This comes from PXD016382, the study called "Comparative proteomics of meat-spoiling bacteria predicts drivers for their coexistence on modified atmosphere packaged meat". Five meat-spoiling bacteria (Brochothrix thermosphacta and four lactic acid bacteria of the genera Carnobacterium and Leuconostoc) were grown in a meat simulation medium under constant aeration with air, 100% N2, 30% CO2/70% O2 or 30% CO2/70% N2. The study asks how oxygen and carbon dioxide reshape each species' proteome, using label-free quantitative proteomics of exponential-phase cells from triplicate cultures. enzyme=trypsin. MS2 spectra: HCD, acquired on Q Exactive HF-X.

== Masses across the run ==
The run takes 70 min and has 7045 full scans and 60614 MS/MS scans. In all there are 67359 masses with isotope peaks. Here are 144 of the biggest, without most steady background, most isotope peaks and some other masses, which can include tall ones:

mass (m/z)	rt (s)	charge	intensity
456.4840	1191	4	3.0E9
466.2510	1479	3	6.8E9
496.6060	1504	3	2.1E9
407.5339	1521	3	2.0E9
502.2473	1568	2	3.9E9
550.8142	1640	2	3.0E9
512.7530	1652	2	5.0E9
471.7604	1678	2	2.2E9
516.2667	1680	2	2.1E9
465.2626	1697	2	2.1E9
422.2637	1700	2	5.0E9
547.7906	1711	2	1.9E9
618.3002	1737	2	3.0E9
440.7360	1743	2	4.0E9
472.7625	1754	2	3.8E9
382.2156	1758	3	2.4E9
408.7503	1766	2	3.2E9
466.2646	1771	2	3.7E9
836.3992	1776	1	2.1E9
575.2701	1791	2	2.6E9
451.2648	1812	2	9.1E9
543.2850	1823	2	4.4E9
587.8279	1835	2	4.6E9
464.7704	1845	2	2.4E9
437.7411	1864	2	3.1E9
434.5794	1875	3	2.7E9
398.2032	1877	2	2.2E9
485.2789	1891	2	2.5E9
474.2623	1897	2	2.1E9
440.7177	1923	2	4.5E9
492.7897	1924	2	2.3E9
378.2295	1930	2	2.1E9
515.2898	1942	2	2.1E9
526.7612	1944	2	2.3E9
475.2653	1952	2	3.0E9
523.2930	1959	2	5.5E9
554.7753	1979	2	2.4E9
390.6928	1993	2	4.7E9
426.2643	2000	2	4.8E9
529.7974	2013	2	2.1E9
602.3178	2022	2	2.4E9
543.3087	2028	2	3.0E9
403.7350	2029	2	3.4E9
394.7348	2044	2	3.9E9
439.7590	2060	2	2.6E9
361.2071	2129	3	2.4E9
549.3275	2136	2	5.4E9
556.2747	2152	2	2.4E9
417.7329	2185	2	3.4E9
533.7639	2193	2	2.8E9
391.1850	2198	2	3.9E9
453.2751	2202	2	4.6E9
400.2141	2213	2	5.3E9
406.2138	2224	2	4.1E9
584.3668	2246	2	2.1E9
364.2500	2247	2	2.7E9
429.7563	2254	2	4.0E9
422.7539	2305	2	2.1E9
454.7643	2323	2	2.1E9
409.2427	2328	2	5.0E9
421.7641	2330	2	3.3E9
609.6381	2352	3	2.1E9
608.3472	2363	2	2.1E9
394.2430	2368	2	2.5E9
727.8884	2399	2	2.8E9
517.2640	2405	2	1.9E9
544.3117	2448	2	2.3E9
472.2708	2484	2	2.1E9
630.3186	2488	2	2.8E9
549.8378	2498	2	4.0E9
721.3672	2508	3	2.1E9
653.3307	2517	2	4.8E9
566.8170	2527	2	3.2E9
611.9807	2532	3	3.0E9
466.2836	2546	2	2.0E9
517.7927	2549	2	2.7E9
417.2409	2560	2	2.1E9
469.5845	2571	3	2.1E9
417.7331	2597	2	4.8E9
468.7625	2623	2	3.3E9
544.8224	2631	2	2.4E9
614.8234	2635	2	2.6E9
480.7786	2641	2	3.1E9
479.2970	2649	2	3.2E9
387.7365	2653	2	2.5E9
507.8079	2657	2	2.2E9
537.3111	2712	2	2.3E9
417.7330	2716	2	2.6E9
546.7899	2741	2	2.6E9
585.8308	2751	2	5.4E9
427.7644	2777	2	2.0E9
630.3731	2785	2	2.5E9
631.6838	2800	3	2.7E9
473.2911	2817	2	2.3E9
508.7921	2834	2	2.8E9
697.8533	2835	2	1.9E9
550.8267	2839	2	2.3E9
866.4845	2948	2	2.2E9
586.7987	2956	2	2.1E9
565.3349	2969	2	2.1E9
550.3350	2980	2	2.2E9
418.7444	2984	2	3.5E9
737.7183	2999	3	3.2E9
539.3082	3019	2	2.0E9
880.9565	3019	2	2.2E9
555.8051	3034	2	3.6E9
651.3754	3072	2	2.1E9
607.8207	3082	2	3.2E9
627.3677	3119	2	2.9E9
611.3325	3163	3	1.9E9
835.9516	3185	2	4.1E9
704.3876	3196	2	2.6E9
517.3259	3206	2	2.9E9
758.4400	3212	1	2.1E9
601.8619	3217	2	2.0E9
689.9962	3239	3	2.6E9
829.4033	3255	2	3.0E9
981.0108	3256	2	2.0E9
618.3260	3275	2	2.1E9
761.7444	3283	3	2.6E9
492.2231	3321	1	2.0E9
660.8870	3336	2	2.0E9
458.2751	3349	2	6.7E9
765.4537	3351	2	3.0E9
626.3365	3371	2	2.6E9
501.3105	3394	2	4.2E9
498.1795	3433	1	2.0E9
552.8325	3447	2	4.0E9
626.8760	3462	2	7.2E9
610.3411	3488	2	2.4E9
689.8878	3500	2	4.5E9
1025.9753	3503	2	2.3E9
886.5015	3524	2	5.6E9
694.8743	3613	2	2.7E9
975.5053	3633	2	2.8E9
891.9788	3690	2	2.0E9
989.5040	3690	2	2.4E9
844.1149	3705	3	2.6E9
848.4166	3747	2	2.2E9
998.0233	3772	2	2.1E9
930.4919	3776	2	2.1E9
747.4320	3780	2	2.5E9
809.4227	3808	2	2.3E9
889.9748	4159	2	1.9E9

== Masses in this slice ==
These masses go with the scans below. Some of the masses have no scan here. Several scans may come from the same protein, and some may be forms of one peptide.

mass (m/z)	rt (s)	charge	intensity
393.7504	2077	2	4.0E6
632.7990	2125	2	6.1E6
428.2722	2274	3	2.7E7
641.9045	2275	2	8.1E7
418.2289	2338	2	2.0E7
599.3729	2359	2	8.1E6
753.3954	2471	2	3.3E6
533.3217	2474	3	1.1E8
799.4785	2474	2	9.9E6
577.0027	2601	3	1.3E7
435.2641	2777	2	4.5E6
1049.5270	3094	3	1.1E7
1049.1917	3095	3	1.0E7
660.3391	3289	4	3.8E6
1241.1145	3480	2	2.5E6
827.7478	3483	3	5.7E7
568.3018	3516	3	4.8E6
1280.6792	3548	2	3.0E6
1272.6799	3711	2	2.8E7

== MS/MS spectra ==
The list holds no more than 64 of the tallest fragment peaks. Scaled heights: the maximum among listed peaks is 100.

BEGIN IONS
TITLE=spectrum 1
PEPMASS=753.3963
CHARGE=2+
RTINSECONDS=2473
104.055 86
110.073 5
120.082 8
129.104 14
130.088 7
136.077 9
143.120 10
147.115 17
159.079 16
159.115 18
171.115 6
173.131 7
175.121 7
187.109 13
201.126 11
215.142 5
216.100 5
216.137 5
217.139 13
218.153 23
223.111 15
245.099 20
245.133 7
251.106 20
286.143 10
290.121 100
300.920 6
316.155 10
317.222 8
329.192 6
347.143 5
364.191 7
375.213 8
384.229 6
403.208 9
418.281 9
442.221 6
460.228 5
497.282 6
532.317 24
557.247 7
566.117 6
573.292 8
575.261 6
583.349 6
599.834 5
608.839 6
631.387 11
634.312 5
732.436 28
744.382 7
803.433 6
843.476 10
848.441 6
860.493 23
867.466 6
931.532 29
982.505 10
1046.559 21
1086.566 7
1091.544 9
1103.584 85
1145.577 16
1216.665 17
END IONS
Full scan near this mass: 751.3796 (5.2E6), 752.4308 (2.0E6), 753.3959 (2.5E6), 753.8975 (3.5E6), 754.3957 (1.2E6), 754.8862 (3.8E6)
Marked peaks:
mz,ion
147.115,y1+ +K
218.153,y2+ +A
317.222,y3+ +V
532.317,y5+ +NT
631.387,y6+ +V
732.436,y7+ +T
860.493,y8+ +Q
931.532,y9+ +A
1046.559,y10+ +D
1103.584,y11+ +G
1216.665,y12+ +L
608.839,y12++
159.079,b2+ +TG
290.121,b3+ +M
403.208,b4+ +L
460.228,b5+ +G
575.261,b6+ +D
129.104,y1-H2O+
130.088,y1-NH3+
201.126,y2-NH3+
843.476,y8-NH3+
1086.566,y11-NH3+
599.834,y12-H2O++
442.221,b5-H2O+
557.247,b6-H2O+
375.213,a4+
143.120,internal LG-CO
171.115,internal LG
216.100,internal NT
217.139,internal ML-CO
245.133,internal ML
286.143,internal LGD
104.055,M immonium
Interpretation: TGMLGDAQTVNTVAK [secure, 99%]
Protein: Hydroxymethylpyrimidine/phosphomethylpyrimidine kinase (thiD, A0A9Q3SW39)

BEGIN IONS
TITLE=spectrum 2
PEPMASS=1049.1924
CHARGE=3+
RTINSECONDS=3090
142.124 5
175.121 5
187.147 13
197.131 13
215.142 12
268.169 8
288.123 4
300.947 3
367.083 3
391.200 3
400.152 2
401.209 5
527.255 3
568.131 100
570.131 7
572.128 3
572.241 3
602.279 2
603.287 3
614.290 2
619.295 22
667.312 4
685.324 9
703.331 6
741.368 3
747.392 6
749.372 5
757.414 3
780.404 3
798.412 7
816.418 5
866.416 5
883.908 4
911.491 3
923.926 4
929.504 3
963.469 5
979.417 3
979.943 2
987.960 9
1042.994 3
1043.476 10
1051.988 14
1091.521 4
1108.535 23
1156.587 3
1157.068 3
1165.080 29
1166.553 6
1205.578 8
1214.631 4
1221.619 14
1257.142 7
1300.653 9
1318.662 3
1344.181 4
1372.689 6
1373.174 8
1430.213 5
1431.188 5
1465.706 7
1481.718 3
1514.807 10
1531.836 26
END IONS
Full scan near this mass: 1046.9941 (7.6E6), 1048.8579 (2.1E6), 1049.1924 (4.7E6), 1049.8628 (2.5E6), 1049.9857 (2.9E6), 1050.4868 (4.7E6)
Marked peaks:
mz,ion
175.121,y1+ +R
391.200,y3+ +SE
619.295,y5+ +PM
747.392,y6+ +K
963.469,y8+ +SE
1091.521,y9+ +Q
1205.578,y10+ +N
603.287,y10++
1318.662,y11+ +I
1481.718,y12+ +Y
741.368,y12++
866.416,y14++ +SY
923.926,y15++ +D
987.960,y16++ +Q
1051.988,y17++ +Q
1108.535,y18++ +L
1165.080,y19++ +L
1221.619,y20++ +I
1257.142,y21++ +A
1300.653,y22++ +S
1344.181,y23++ +S
1372.689,y24++ +G
1430.213,y25++ +D
1465.706,y26++ +A
215.142,b2+ +LT
401.209,b4+ +AD
703.331,b8+
816.418,b9+ +I
929.504,b10+ +L
1042.994,y17-H2O++
1043.476,y17-NH3++
197.131,b2-H2O+
268.169,b3-H2O+
527.255,b6-H2O+
614.290,b7-H2O+
685.324,b8-H2O+
798.412,b9-H2O+
911.491,b10-H2O+
187.147,a2+
288.123,internal TAD
Interpretation: LTADGSSAILLQQDSYYINQSEKPMSER as its M+1 isotope [secure, 99%]
Protein: Uridine kinase (udk, A0A9Q3XV46)

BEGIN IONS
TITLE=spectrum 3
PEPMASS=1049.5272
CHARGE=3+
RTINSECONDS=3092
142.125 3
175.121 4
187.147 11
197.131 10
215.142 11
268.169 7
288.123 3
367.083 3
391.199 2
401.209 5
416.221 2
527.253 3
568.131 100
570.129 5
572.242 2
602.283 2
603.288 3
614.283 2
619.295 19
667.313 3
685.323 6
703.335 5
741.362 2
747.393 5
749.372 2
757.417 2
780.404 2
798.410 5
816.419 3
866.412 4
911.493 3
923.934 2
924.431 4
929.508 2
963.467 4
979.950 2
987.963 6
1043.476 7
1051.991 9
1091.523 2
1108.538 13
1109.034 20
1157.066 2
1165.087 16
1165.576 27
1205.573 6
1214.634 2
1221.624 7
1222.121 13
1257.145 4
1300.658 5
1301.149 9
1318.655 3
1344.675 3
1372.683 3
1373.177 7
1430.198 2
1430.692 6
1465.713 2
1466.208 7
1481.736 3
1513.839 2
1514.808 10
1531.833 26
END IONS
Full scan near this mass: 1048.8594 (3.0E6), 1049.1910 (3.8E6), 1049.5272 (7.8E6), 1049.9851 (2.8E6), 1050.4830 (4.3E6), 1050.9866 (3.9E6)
Marked peaks:
mz,ion
175.121,y1+ +R
391.199,y3+ +SE
619.295,y5+ +PM
747.393,y6+ +K
963.467,y8+ +SE
1091.523,y9+ +Q
1205.573,y10+ +N
603.288,y10++
1318.655,y11+ +I
1481.736,y12+ +Y
741.362,y12++
866.412,y14++ +SY
923.934,y15++ +D
987.963,y16++ +Q
1051.991,y17++ +Q
1108.538,y18++ +L
1165.087,y19++ +L
1221.624,y20++ +I
1257.145,y21++ +A
1300.658,y22++ +S
1372.683,y24++ +GS
1430.198,y25++ +D
1465.713,y26++ +A
215.142,b2+ +LT
401.209,b4+ +AD
703.335,b8+
816.419,b9+ +I
929.508,b10+ +L
1043.476,y17-NH3++
197.131,b2-H2O+
268.169,b3-H2O+
527.253,b6-H2O+
614.283,b7-H2O+
685.323,b8-H2O+
798.410,b9-H2O+
911.493,b10-H2O+
187.147,a2+
288.123,internal TAD
924.431,y15++ isotope
1109.034,y18++ isotope
1222.121,y20++ isotope
1301.149,y22++ isotope
1373.177,y24++ isotope
1430.692,y25++ isotope
1466.208,y26++ isotope
Interpretation: LTADGSSAILLQQDSYYINQSEKPMSER as its M+2 isotope [secure, 99%]
Protein: Uridine kinase (udk, A0A9Q3XV46)

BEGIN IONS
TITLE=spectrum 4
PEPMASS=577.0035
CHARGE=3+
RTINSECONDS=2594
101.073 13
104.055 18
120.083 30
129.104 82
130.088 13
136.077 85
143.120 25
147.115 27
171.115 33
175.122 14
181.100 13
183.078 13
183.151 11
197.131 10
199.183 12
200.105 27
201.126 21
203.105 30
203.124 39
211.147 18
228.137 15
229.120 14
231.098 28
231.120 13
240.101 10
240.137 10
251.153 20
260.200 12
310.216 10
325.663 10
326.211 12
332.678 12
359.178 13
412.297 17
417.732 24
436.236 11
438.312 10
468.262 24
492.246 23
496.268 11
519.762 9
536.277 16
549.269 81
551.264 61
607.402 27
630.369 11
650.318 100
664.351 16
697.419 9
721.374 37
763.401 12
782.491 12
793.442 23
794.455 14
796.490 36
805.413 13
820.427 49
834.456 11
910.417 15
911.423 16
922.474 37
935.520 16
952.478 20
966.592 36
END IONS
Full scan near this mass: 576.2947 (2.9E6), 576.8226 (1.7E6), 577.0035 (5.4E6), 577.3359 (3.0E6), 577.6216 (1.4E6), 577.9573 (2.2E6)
Marked peaks:
mz,ion
147.115,y1+ +K
492.246,y6+
549.269,y7+ +G
650.318,y8+ +T
325.663,y8++
763.401,y9+ +I
820.427,y10+ +G
231.120,b2+ +MV
359.178,b3+ +Q
697.419,b6+ +KPL
796.490,b7+ +V
966.592,b9+ +IG
129.104,y1-H2O+
130.088,y1-NH3+
203.124,a2+
310.216,internal PLV
438.312,internal KPLV
101.073,Q immonium
104.055,M immonium
Interpretation: MVQKPLVIGITGGSGSGK [secure, 99%]
Protein: Uridine kinase (udk, A0A9Q3XV46)

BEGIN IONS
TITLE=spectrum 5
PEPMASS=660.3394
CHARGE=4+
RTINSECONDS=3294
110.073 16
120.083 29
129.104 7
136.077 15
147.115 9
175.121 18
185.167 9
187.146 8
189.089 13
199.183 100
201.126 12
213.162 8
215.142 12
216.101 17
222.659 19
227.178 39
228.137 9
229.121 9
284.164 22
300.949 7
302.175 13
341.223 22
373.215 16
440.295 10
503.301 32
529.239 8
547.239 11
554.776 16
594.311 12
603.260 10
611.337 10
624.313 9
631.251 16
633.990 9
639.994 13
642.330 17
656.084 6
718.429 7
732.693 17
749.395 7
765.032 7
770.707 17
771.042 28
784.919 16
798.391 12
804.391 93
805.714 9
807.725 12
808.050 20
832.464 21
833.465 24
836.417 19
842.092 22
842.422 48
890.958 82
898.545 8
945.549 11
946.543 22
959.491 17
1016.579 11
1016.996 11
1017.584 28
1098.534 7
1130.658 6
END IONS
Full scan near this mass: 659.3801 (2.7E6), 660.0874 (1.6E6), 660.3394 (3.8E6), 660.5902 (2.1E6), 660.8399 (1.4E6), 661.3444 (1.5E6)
Marked peaks:
mz,ion
175.121,y1+ +R
222.659,y3++ +LR
503.301,y8++
611.337,y10++ +TD
749.395,y12++ +FE
784.919,y13++ +A
890.958,y15++ +PD
594.311,y15+++
959.491,y16++ +H
639.994,y16+++
1016.996,y17++ +D
1098.534,y18++ +Y
732.693,y18+++
770.707,y19+++ +N
804.391,y20+++ +T
842.092,y21+++ +L
227.178,b2+ +IL
199.183,a2+
187.146,internal LT-CO
201.126,internal DL-CO
215.142,internal LT
216.101,internal TN
229.121,internal DL
110.073,H immonium
120.083,F immonium
136.077,Y immonium
771.042,y19+++ isotope
842.422,y21+++ isotope
Interpretation: ILTNYDHPDAFETDLFVSDLRR as its M+1 isotope [secure, 98%]
Protein: Uridine kinase (udk, A0A9Q3XV46)

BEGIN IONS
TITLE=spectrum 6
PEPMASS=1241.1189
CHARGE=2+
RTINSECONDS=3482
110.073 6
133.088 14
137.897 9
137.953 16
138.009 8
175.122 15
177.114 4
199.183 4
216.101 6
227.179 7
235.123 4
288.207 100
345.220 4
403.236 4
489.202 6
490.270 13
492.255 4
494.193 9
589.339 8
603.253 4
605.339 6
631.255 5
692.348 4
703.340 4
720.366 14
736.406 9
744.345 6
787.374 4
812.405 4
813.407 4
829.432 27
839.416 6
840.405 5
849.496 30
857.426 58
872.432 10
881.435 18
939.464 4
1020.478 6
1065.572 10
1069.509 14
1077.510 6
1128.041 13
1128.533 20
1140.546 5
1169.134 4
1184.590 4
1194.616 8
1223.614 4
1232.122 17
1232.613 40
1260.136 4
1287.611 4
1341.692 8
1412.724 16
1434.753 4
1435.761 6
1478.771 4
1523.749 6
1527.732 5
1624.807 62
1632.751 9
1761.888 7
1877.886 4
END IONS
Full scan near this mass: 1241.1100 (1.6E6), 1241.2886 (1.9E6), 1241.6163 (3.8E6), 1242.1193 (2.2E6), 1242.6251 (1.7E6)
Marked peaks:
mz,ion
175.122,y1+ +R
288.207,y2+ +L
403.236,y3+ +D
490.270,y4+ +S
589.339,y5+ +V
736.406,y6+ +F
849.496,y7+ +L
1065.572,y9+ +TD
1194.616,y10+ +E
1341.692,y11+ +F
1412.724,y12+ +A
1624.807,y14+ +PD
881.435,y15++ +H
1020.478,y17++ +YD
1077.510,y18++ +N
1128.041,y19++ +T
227.179,b2+ +IL
605.339,b5+ +TNY
720.366,b6+ +D
857.426,b7+ +H
1069.509,b9+ +PD
1140.546,b10+ +A
1287.611,b11+ +F
1632.751,b14+ +ETD
872.432,y15-H2O++
703.340,b6-NH3+
839.416,b7-H2O+
840.405,b7-NH3+
199.183,a2+
829.432,a7+
1232.122,precursor-H2O++
1232.613,precursor-NH3++
216.101,internal TN
235.123,internal HP
492.255,internal LTNY
494.193,internal TNYD
110.073,H immonium
1128.533,y19++ isotope
Interpretation: ILTNYDHPDAFETDLFVSDLR [secure, 99%]
Protein: Uridine kinase (udk, A0A9Q3XV46)

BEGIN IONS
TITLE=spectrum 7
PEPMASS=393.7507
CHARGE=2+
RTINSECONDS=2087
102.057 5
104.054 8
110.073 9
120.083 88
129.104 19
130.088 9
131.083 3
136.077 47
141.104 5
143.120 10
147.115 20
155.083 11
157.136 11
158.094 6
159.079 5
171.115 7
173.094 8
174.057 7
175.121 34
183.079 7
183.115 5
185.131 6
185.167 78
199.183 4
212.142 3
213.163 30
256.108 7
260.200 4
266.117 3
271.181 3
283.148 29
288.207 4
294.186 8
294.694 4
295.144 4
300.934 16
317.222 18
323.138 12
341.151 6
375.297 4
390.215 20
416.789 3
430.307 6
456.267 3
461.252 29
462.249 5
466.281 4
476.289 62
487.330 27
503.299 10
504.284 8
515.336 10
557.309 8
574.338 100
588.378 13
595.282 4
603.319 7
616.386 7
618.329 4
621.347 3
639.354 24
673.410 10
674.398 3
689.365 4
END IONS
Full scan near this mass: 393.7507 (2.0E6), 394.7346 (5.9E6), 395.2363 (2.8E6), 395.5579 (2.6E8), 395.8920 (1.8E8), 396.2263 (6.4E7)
Marked peaks:
mz,ion
147.115,y1+ +K
317.222,y3+ +VA
503.299,y4+ +W
574.338,y5+ +A
673.410,y6+ +V
213.163,b2+ +IV
129.104,y1-H2O+
130.088,y1-NH3+
557.309,y5-NH3+
185.167,a2+
456.267,internal VAWV
Interpretation: IVAWVAK [probable, 85%]; alternatively LVLATNR [outside chance, 10%]
Protein: Putative Flagellin Flp1-like domain-containing protein (MX635_02735, A0AAW8R6L7, Carnobacterium divergens)

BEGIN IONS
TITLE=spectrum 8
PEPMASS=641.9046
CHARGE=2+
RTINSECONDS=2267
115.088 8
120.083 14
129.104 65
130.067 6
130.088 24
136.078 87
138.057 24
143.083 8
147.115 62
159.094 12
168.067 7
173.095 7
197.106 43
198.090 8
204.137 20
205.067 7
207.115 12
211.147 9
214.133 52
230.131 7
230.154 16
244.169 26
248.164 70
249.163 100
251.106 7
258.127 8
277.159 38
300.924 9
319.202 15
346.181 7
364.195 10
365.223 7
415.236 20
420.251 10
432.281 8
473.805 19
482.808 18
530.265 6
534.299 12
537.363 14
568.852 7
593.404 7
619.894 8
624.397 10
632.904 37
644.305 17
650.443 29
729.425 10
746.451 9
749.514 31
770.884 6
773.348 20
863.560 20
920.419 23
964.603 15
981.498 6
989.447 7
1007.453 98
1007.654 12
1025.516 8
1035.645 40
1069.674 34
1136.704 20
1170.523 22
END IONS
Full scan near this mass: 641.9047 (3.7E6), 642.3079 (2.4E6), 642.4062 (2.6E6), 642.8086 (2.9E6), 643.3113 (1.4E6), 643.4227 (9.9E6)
Marked peaks:
mz,ion
147.115,y1+ +K
248.164,y2+ +T
319.202,y3+ +A
420.251,y4+ +T
534.299,y5+ +N
746.451,y7+ +IV
1069.674,y10+ +PII
214.133,b2+ +GR
537.363,b5+ +PII
650.443,b6+ +I
749.514,b7+ +V
863.560,b8+ +N
432.281,b8++
964.603,b9+ +T
482.808,b9++
1035.645,b10+ +A
1136.704,b11+ +T
568.852,b11++
129.104,y1-H2O+
130.088,y1-NH3+
230.154,y2-H2O+
729.425,y7-NH3+
197.106,b2-NH3+
473.805,b9-H2O++
1007.654,a10+
632.904,precursor-H2O++
Interpretation: GRPIIIVNTATK [secure, 99%]
Protein: Glutathione peroxidase (C122C_1780, A0A9Q3SZB2)
Likely also present: IYSFENDGNPK/2 at m/z 642.31, with y2+ 244.169, b2+ 277.159, y4+ 415.236, y5+ 530.265, y6+ 644.305, y7+ 773.348, y8+ 920.419, y9+ 1007.453, y10+ 1170.523

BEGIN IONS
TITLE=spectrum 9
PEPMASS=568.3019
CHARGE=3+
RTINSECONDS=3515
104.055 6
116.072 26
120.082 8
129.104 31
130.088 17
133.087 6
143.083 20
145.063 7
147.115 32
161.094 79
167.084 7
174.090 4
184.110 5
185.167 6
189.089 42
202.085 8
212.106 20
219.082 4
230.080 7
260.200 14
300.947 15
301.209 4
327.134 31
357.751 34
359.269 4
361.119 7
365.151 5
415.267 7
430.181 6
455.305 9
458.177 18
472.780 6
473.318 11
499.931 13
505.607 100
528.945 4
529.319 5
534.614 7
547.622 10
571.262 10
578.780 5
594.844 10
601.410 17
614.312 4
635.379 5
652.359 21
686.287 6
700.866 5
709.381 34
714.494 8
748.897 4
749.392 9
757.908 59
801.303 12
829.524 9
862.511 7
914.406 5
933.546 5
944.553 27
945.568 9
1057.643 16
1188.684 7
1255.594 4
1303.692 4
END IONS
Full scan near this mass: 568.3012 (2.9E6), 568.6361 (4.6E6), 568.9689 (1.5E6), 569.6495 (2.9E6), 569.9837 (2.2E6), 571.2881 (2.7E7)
Marked peaks:
mz,ion
147.115,y1+ +K
260.200,y2+ +L
359.269,y3+ +V
473.318,y4+ +N
601.410,y5+ +K
301.209,y5++
714.494,y6+ +I
357.751,y6++
829.524,y7+ +D
415.267,y7++
944.553,y8+ +D
472.780,y8++
1057.643,y9+ +I
529.319,y9++
1188.684,y10+ +M
594.844,y10++
652.359,y11++ +D
709.381,y12++ +N
757.908,y13++ +P
505.607,y13+++
189.089,b2+ +TS
129.104,y1-H2O+
130.088,y1-NH3+
455.305,y4-H2O+
700.866,y12-NH3++
748.897,y13-H2O++
749.392,y13-NH3++
161.094,a2+
184.110,internal PN-CO
202.085,internal ND-CO
212.106,internal PN
230.080,internal ND
327.134,internal PND
361.119,internal NDM
458.177,internal PNDM
571.262,internal PNDMI
686.287,internal PNDMID
104.055,M immonium
Interpretation: TSPNDMIDDIKNVLK [secure, 99%]
Protein: Glutathione peroxidase (C122C_1780, A0A9Q3SZB2)

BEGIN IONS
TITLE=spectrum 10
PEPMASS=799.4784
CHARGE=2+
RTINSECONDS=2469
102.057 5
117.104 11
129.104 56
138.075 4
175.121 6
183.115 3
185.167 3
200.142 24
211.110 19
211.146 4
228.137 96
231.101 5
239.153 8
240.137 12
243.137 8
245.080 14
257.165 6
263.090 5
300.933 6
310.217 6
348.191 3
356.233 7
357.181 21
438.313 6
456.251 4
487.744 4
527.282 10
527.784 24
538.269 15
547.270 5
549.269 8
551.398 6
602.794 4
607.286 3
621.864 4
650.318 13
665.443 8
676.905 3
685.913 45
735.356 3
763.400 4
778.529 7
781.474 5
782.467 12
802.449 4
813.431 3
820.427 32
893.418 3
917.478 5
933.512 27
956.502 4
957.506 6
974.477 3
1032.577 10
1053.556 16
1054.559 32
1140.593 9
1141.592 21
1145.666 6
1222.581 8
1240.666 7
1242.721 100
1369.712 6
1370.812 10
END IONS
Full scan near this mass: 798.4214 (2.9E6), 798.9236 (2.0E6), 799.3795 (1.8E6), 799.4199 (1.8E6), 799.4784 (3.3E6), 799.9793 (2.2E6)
Against scan 4, this peptide measures about 131.05 Da lighter. Recurring here: that scan's y7+, y8+, y9+ and y10+. Moved by the same mass: that scan's b3+ to 228.137 (b2+ here), b7+ to 665.443 (b6+ here).
Marked peaks:
mz,ion
348.191,y4+
549.269,y7+ +GGS
650.318,y8+ +T
763.400,y9+ +I
820.427,y10+ +G
933.512,y11+ +I
1032.577,y12+ +V
1145.666,y13+ +L
1242.721,y14+ +P
621.864,y14++
1370.812,y15+ +K
685.913,y15++
228.137,b2+ +VQ
356.233,b3+ +K
665.443,b6+ +PLV
778.529,b7+ +I
129.104,y1-H2O+
676.905,y15-H2O++
211.110,b2-NH3+
200.142,a2+
211.146,internal PL
257.165,internal QK
310.217,internal PLV
438.313,internal KPLV
Interpretation: VQKPLVIGITGGSGSGK [secure, 99%]
Protein: Uridine kinase (udk, A0A9Q3XV46)
Likely also present: NIEVSPPNINQSQR/2 at m/z 798.42, with y1+ 175.121, b3+ 357.181, b4+ 456.251, y8+ 956.502, y9+ 1053.556, y10+ 1140.593

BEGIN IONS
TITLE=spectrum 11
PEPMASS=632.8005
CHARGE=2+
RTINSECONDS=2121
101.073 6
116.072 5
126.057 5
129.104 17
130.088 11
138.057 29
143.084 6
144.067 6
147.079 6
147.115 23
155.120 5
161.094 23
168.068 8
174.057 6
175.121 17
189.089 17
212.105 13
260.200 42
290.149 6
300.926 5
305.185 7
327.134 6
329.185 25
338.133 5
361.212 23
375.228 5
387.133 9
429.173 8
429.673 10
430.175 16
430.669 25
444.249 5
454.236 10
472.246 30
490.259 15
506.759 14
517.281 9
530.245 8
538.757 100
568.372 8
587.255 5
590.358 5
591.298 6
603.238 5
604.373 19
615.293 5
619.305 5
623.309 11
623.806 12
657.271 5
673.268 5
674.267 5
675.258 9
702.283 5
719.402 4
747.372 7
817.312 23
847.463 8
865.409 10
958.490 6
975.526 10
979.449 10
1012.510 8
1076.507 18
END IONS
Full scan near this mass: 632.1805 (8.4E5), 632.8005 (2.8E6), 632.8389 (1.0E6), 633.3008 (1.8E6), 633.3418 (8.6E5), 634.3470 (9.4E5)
Against scan 9, this peptide measures about 438.30 Da lighter. The peaks in common include scan 9's b2+, y1+ and y2+. Shifted by that mass, divided by the ion's charge: scan 9's y13++ to 538.757 (y9++ here).
Marked peaks:
mz,ion
147.115,y1+ +K
260.200,y2+ +I
375.228,y3+ +D
490.259,y4+ +D
865.409,y7+ +DM[Oxidation]I
979.449,y8+ +N
1076.507,y9+ +P
538.757,y9++
189.089,b2+ +TS
129.104,y1-H2O+
130.088,y1-NH3+
472.246,y4-H2O+
1012.510,y9-CH4SO+
506.759,y9-CH4SO++
530.245,y9-NH3++
161.094,a2+
327.134,internal PND
587.255,internal PNDM[Oxidation]I
702.283,internal PNDM[Oxidation]ID
Interpretation: TSPNDM[Oxidation]IDDIK [secure, 99%]
Protein: Glutathione peroxidase (C122C_1780, A0A9Q3SZB2)

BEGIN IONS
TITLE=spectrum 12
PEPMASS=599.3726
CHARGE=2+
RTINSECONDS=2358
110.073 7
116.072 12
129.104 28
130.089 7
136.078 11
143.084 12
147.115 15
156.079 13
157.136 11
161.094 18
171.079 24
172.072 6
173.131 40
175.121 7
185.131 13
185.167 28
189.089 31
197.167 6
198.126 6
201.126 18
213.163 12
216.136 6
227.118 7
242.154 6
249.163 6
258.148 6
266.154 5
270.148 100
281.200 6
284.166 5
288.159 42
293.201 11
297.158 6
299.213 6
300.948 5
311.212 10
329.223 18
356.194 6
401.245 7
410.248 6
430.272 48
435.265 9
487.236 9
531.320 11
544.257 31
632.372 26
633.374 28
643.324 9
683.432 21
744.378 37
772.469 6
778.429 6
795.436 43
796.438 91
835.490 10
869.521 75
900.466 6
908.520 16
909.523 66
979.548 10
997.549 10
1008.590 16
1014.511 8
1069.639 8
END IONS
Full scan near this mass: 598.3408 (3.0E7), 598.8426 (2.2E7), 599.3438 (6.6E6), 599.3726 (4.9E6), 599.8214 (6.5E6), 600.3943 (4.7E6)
Marked peaks:
mz,ion
147.115,y1+ +K
772.469,y8+
869.521,y9+ +P
435.265,y9++
1069.639,y11+ +SI
216.136,b2+ +KS
329.223,b3+ +I
129.104,y1-H2O+
130.089,y1-NH3+
430.272,y4-H2O+
198.126,b2-H2O+
311.212,b3-H2O+
410.248,b9-H2O++
Interpretation: KSIPGPLGSTIK [probable, 90%]
Protein: Glutathione peroxidase (C122C_1780, A0A9Q3SZB2)
Likely also present: STVIYTTPSVK/2 at m/z 598.34, with b2+ 189.089, b3+ 288.159, b4+ 401.245, y5+ 531.320, y6+ 632.372, y7+ 795.436, y8+ 908.520

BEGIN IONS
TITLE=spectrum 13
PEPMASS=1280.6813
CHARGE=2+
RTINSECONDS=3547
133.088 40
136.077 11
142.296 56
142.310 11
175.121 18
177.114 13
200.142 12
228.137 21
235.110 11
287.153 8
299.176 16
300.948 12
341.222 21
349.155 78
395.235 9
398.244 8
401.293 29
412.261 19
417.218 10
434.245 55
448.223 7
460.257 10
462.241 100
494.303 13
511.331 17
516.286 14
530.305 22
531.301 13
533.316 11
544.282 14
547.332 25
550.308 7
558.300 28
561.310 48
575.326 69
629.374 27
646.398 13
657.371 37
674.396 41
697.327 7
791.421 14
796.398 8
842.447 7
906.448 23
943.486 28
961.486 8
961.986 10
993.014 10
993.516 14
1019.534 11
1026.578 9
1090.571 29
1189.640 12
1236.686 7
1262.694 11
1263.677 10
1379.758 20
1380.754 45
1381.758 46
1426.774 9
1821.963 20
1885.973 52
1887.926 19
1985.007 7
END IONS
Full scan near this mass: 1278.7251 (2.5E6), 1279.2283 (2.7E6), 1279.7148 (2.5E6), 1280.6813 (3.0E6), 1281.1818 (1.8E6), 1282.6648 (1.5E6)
Marked peaks:
mz,ion
460.257,y4+
531.301,y5+ +A
791.421,y7+ +M[Oxidation]L
906.448,y8+ +D
1019.534,y9+ +I
1090.571,y10+ +A
1189.640,y11+ +V
1885.973,y18+
943.486,y18++
993.014,y19++ +V
235.110,b2+ +YA
349.155,b3+ +N
462.241,b4+ +I
575.326,b5+ +I
674.396,b6+ +V
200.142,y2-H2O+
842.447,y8-CH4SO+
1821.963,y18-CH4SO+
558.300,b5-NH3+
657.371,b6-NH3+
434.245,a4+
547.332,a5+
646.398,a6+
299.176,internal ANI
341.222,internal NII
398.244,internal NLVA
412.261,internal ANII
136.077,Y immonium
993.516,y19++ isotope
Interpretation: YANIIVPEGGENLVAIDM[Oxidation]LANQAK as its M+1 isotope [probable, 90%]
Protein: Uridine kinase (udk, A0A9Q3XV46)

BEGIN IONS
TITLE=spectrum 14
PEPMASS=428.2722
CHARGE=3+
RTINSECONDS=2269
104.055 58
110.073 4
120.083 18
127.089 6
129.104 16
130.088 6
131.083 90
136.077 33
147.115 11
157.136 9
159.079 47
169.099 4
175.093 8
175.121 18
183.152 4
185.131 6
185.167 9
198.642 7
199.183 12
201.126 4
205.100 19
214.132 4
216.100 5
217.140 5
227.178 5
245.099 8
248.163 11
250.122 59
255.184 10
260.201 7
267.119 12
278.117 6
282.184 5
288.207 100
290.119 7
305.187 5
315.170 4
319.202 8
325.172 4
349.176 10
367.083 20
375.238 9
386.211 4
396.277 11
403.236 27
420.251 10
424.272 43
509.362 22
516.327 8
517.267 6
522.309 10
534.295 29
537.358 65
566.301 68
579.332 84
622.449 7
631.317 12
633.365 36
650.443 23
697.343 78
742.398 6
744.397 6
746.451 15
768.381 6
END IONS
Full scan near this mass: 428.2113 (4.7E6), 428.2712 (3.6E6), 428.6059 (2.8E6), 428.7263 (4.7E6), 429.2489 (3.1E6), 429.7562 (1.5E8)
The same neutral mass as scan 8, in a different charge state and at about the same time. The peaks in common include that scan's b5+, b6+, y1+, y2+, y3+, y4+, y5+ and y7+.
Marked peaks:
mz,ion
147.115,y1+ +K
248.163,y2+ +T
319.202,y3+ +A
420.251,y4+ +T
534.295,y5+ +N
633.365,y6+ +V
746.451,y7+ +I
214.132,b2+ +GR
424.272,b4+ +PI
537.358,b5+ +I
650.443,b6+ +I
129.104,y1-H2O+
130.088,y1-NH3+
517.267,y5-NH3+
396.277,a4+
509.362,a5+
622.449,a6+
315.170,internal VNT
386.211,internal VNTA
Interpretation: GRPIIIVNTATK [secure, 99%]
Protein: Glutathione peroxidase (C122C_1780, A0A9Q3SZB2)
Likely also present: SAMYDLR/2 at m/z 428.21, with b2+ 159.079, y1+ 175.121, y2+ 288.207, b3+ 290.119, y3+ 403.236, y4+ 566.301, y5+ 697.343, y6+ 768.381

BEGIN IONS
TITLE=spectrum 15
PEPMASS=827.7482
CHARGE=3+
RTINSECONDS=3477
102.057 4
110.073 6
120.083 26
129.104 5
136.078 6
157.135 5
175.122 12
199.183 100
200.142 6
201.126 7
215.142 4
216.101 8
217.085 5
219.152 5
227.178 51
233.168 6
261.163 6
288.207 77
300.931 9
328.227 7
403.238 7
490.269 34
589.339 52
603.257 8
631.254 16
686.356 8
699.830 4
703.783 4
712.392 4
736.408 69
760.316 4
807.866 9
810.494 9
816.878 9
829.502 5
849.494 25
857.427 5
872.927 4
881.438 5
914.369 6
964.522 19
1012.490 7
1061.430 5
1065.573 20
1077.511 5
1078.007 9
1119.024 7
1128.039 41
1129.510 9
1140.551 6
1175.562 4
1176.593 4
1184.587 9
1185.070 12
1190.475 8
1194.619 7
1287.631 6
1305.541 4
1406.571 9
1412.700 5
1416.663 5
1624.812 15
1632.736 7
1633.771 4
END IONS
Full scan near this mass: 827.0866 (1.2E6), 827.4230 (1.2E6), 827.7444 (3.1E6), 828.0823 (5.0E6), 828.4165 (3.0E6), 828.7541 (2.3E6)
Same neutral mass as scan 6, at another charge and at about the same time. Shared peaks include that scan's y6+, y7+, y9+, y10+, y14+, y15++, y18++ and y19++.
Marked peaks:
mz,ion
175.122,y1+ +R
288.207,y2+ +L
403.238,y3+ +D
490.269,y4+ +S
589.339,y5+ +V
736.408,y6+ +F
849.494,y7+ +L
964.522,y8+ +D
1065.573,y9+ +T
1194.619,y10+ +E
1624.812,y14+
881.438,y15++ +H
1077.511,y18++ +NYD
1128.039,y19++ +T
227.178,b2+ +IL
328.227,b3+ +T
857.427,b7+
1140.551,b10+ +PDA
1416.663,b12+ +FE
1632.736,b14+ +TD
816.878,b14++
872.927,y15-NH3++
1119.024,y19-H2O++
1175.562,y20-H2O++
699.830,b12-H2O++
807.866,b14-H2O++
199.183,a2+
215.142,internal LT
216.101,internal TN
217.085,internal TD
233.168,internal LF-CO
261.163,internal LF
102.057,E immonium
110.073,H immonium
120.083,F immonium
136.078,Y immonium
1078.007,y18++ isotope
Interpretation: ILTNYDHPDAFETDLFVSDLR [secure, 99%]
Protein: Uridine kinase (udk, A0A9Q3XV46)

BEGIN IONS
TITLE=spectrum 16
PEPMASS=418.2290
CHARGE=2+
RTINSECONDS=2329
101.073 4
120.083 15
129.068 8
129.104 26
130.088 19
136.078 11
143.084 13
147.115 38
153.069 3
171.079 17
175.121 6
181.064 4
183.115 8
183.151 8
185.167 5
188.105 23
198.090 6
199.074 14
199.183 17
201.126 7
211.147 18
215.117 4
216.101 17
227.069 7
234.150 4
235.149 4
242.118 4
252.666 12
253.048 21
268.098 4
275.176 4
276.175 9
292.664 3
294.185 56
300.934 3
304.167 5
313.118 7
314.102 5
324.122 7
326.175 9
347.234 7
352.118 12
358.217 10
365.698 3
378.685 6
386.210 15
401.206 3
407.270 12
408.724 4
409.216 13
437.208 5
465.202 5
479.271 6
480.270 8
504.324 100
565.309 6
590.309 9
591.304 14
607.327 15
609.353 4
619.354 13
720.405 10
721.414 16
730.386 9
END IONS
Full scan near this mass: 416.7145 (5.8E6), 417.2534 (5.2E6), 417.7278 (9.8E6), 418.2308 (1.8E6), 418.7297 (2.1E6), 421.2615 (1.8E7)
Marked peaks:
mz,ion
147.115,y1+ +K
294.185,y2+ +F
407.270,y3+ +L
504.324,y4+ +P
252.666,y4++
619.354,y5+ +D
720.405,y6+ +T
216.101,b2+ +NT
129.104,y1-H2O+
130.088,y1-NH3+
276.175,y2-H2O+
198.090,b2-H2O+
199.074,b2-NH3+
313.118,b3-H2O+
314.102,b3-NH3+
188.105,a2+
408.724,precursor-H2O++
409.216,precursor-NH3++
183.151,internal PL-CO
211.147,internal PL
326.175,internal DPL
358.217,internal PLF
120.083,F immonium
721.414,y6+ isotope
Interpretation: NTDPLFK as its M+1 isotope [secure, 99%]
Protein: Glutathione peroxidase (C122C_1780, A0A9Q3SZB2)

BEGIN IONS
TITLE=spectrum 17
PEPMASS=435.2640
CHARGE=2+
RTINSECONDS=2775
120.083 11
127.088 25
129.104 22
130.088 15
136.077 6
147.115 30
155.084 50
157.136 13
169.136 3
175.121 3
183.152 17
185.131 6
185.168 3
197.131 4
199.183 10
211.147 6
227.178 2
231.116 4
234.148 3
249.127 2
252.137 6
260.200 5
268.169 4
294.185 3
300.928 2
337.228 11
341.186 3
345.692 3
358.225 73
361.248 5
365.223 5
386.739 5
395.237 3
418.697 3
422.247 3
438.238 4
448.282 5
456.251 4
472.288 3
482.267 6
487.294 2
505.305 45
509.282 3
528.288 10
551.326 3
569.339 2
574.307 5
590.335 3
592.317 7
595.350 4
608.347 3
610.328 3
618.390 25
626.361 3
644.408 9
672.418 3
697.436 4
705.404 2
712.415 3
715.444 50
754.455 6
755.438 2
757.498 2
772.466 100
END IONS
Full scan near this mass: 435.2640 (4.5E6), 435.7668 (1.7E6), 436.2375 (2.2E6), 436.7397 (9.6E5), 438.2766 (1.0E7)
Marked peaks:
mz,ion
147.115,y1+ +K
260.200,y2+ +I
361.248,y3+ +T
448.282,y4+ +S
505.305,y5+ +G
618.390,y6+ +L
715.444,y7+ +P
358.225,y7++
772.466,y8+ +G
386.739,y8++
155.084,b2+ +PG
252.137,b3+ +P
365.223,b4+ +L
422.247,b5+ +G
509.282,b6+ +S
610.328,b7+ +T
129.104,y1-H2O+
130.088,y1-NH3+
487.294,y5-H2O+
697.436,y7-H2O+
754.455,y8-H2O+
755.438,y8-NH3+
592.317,b7-H2O+
705.404,b8-H2O+
127.088,a2+
337.228,a4+
183.152,internal PL-CO
211.147,internal PL
268.169,internal GPL
456.251,internal PLGST
569.339,internal PLGSTI
Interpretation: PGPLGSTIK [secure, 99%]
Protein: Glutathione peroxidase (C122C_1780, A0A9Q3SZB2)

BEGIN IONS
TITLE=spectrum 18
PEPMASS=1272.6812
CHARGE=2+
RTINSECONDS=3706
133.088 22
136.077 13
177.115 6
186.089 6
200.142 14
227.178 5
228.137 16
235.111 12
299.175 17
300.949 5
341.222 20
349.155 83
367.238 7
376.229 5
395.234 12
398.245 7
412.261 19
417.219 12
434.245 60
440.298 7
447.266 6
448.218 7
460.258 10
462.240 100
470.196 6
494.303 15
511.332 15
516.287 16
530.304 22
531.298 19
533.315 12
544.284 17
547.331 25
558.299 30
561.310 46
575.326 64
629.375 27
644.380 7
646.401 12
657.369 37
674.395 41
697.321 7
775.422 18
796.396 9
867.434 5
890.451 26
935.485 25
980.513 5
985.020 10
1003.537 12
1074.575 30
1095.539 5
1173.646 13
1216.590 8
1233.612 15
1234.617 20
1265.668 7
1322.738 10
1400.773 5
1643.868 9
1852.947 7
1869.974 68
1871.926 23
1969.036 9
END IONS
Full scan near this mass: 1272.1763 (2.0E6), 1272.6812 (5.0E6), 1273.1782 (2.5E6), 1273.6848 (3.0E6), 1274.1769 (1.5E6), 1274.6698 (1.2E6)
Marked peaks:
mz,ion
460.258,y4+
531.298,y5+ +A
644.380,y6+ +L
775.422,y7+ +M
890.451,y8+ +D
1003.537,y9+ +I
1074.575,y10+ +A
1173.646,y11+ +V
1400.773,y13+ +NL
1643.868,y16+ +GGE
1869.974,y18+ +PE
935.485,y18++
1969.036,y19+ +V
985.020,y19++
235.111,b2+ +YA
349.155,b3+ +N
462.240,b4+ +I
575.326,b5+ +I
674.395,b6+ +V
200.142,y2-H2O+
1852.947,y18-NH3+
558.299,b5-NH3+
657.369,b6-NH3+
434.245,a4+
547.331,a5+
646.401,a6+
186.089,internal AN
227.178,internal II
228.137,internal NI
299.175,internal ANI
341.222,internal NII
398.245,internal NLVA
412.261,internal ANII
470.196,internal PEGGE
136.077,Y immonium
Interpretation: YANIIVPEGGENLVAIDMLANQAK as its M+1 isotope [secure, 99%]
Protein: Uridine kinase (udk, A0A9Q3XV46)

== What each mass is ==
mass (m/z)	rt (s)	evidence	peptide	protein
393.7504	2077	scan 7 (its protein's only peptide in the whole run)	IVAWVAK	Putative Flagellin Flp1-like domain-containing protein (A0AAW8R6L7) (rests on one peptide)
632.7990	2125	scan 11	TSPNDM[Oxidation]IDDIK	Glutathione peroxidase (A0A9Q3SZB2)
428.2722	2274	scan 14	GRPIIIVNTATK	Glutathione peroxidase (A0A9Q3SZB2)
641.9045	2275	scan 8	GRPIIIVNTATK	Glutathione peroxidase (A0A9Q3SZB2)
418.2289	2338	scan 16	NTDPLFK as its M+1 isotope	Glutathione peroxidase (A0A9Q3SZB2)
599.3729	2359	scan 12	KSIPGPLGSTIK	Glutathione peroxidase (A0A9Q3SZB2)
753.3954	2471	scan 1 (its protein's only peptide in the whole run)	TGMLGDAQTVNTVAK	thiD (rests on one peptide)
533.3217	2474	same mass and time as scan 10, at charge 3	VQKPLVIGITGGSGSGK	udk
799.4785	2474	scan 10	VQKPLVIGITGGSGSGK	udk
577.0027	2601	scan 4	MVQKPLVIGITGGSGSGK	udk
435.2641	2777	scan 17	PGPLGSTIK	Glutathione peroxidase (A0A9Q3SZB2)
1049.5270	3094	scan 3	LTADGSSAILLQQDSYYINQSEKPMSER as its M+2 isotope	udk
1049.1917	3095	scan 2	LTADGSSAILLQQDSYYINQSEKPMSER as its M+1 isotope	udk
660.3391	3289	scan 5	ILTNYDHPDAFETDLFVSDLRR as its M+1 isotope	udk
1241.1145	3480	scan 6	ILTNYDHPDAFETDLFVSDLR	udk
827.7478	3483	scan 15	ILTNYDHPDAFETDLFVSDLR	udk
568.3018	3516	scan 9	TSPNDMIDDIKNVLK	Glutathione peroxidase (A0A9Q3SZB2)
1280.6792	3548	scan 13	YANIIVPEGGENLVAIDM[Oxidation]LANQAK as its M+1 isotope	udk
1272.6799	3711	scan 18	YANIIVPEGGENLVAIDMLANQAK as its M+1 isotope	udk

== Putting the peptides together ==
- Scans 2, 3, 4, 5, 6, 10, 13, 15 and 18: 6 peptides of Uridine kinase (udk, A0A9Q3XV46). These scans cover residues 1-18, 29-78 and 181-204 of its 211 residues.
- Scans 8, 9, 11, 12, 14, 16 and 17: 6 peptides of Glutathione peroxidase (C122C_1780, A0A9Q3SZB2). These scans cover residues 25-36, 102-108, 112-123 and 145-159 of its 159 residues.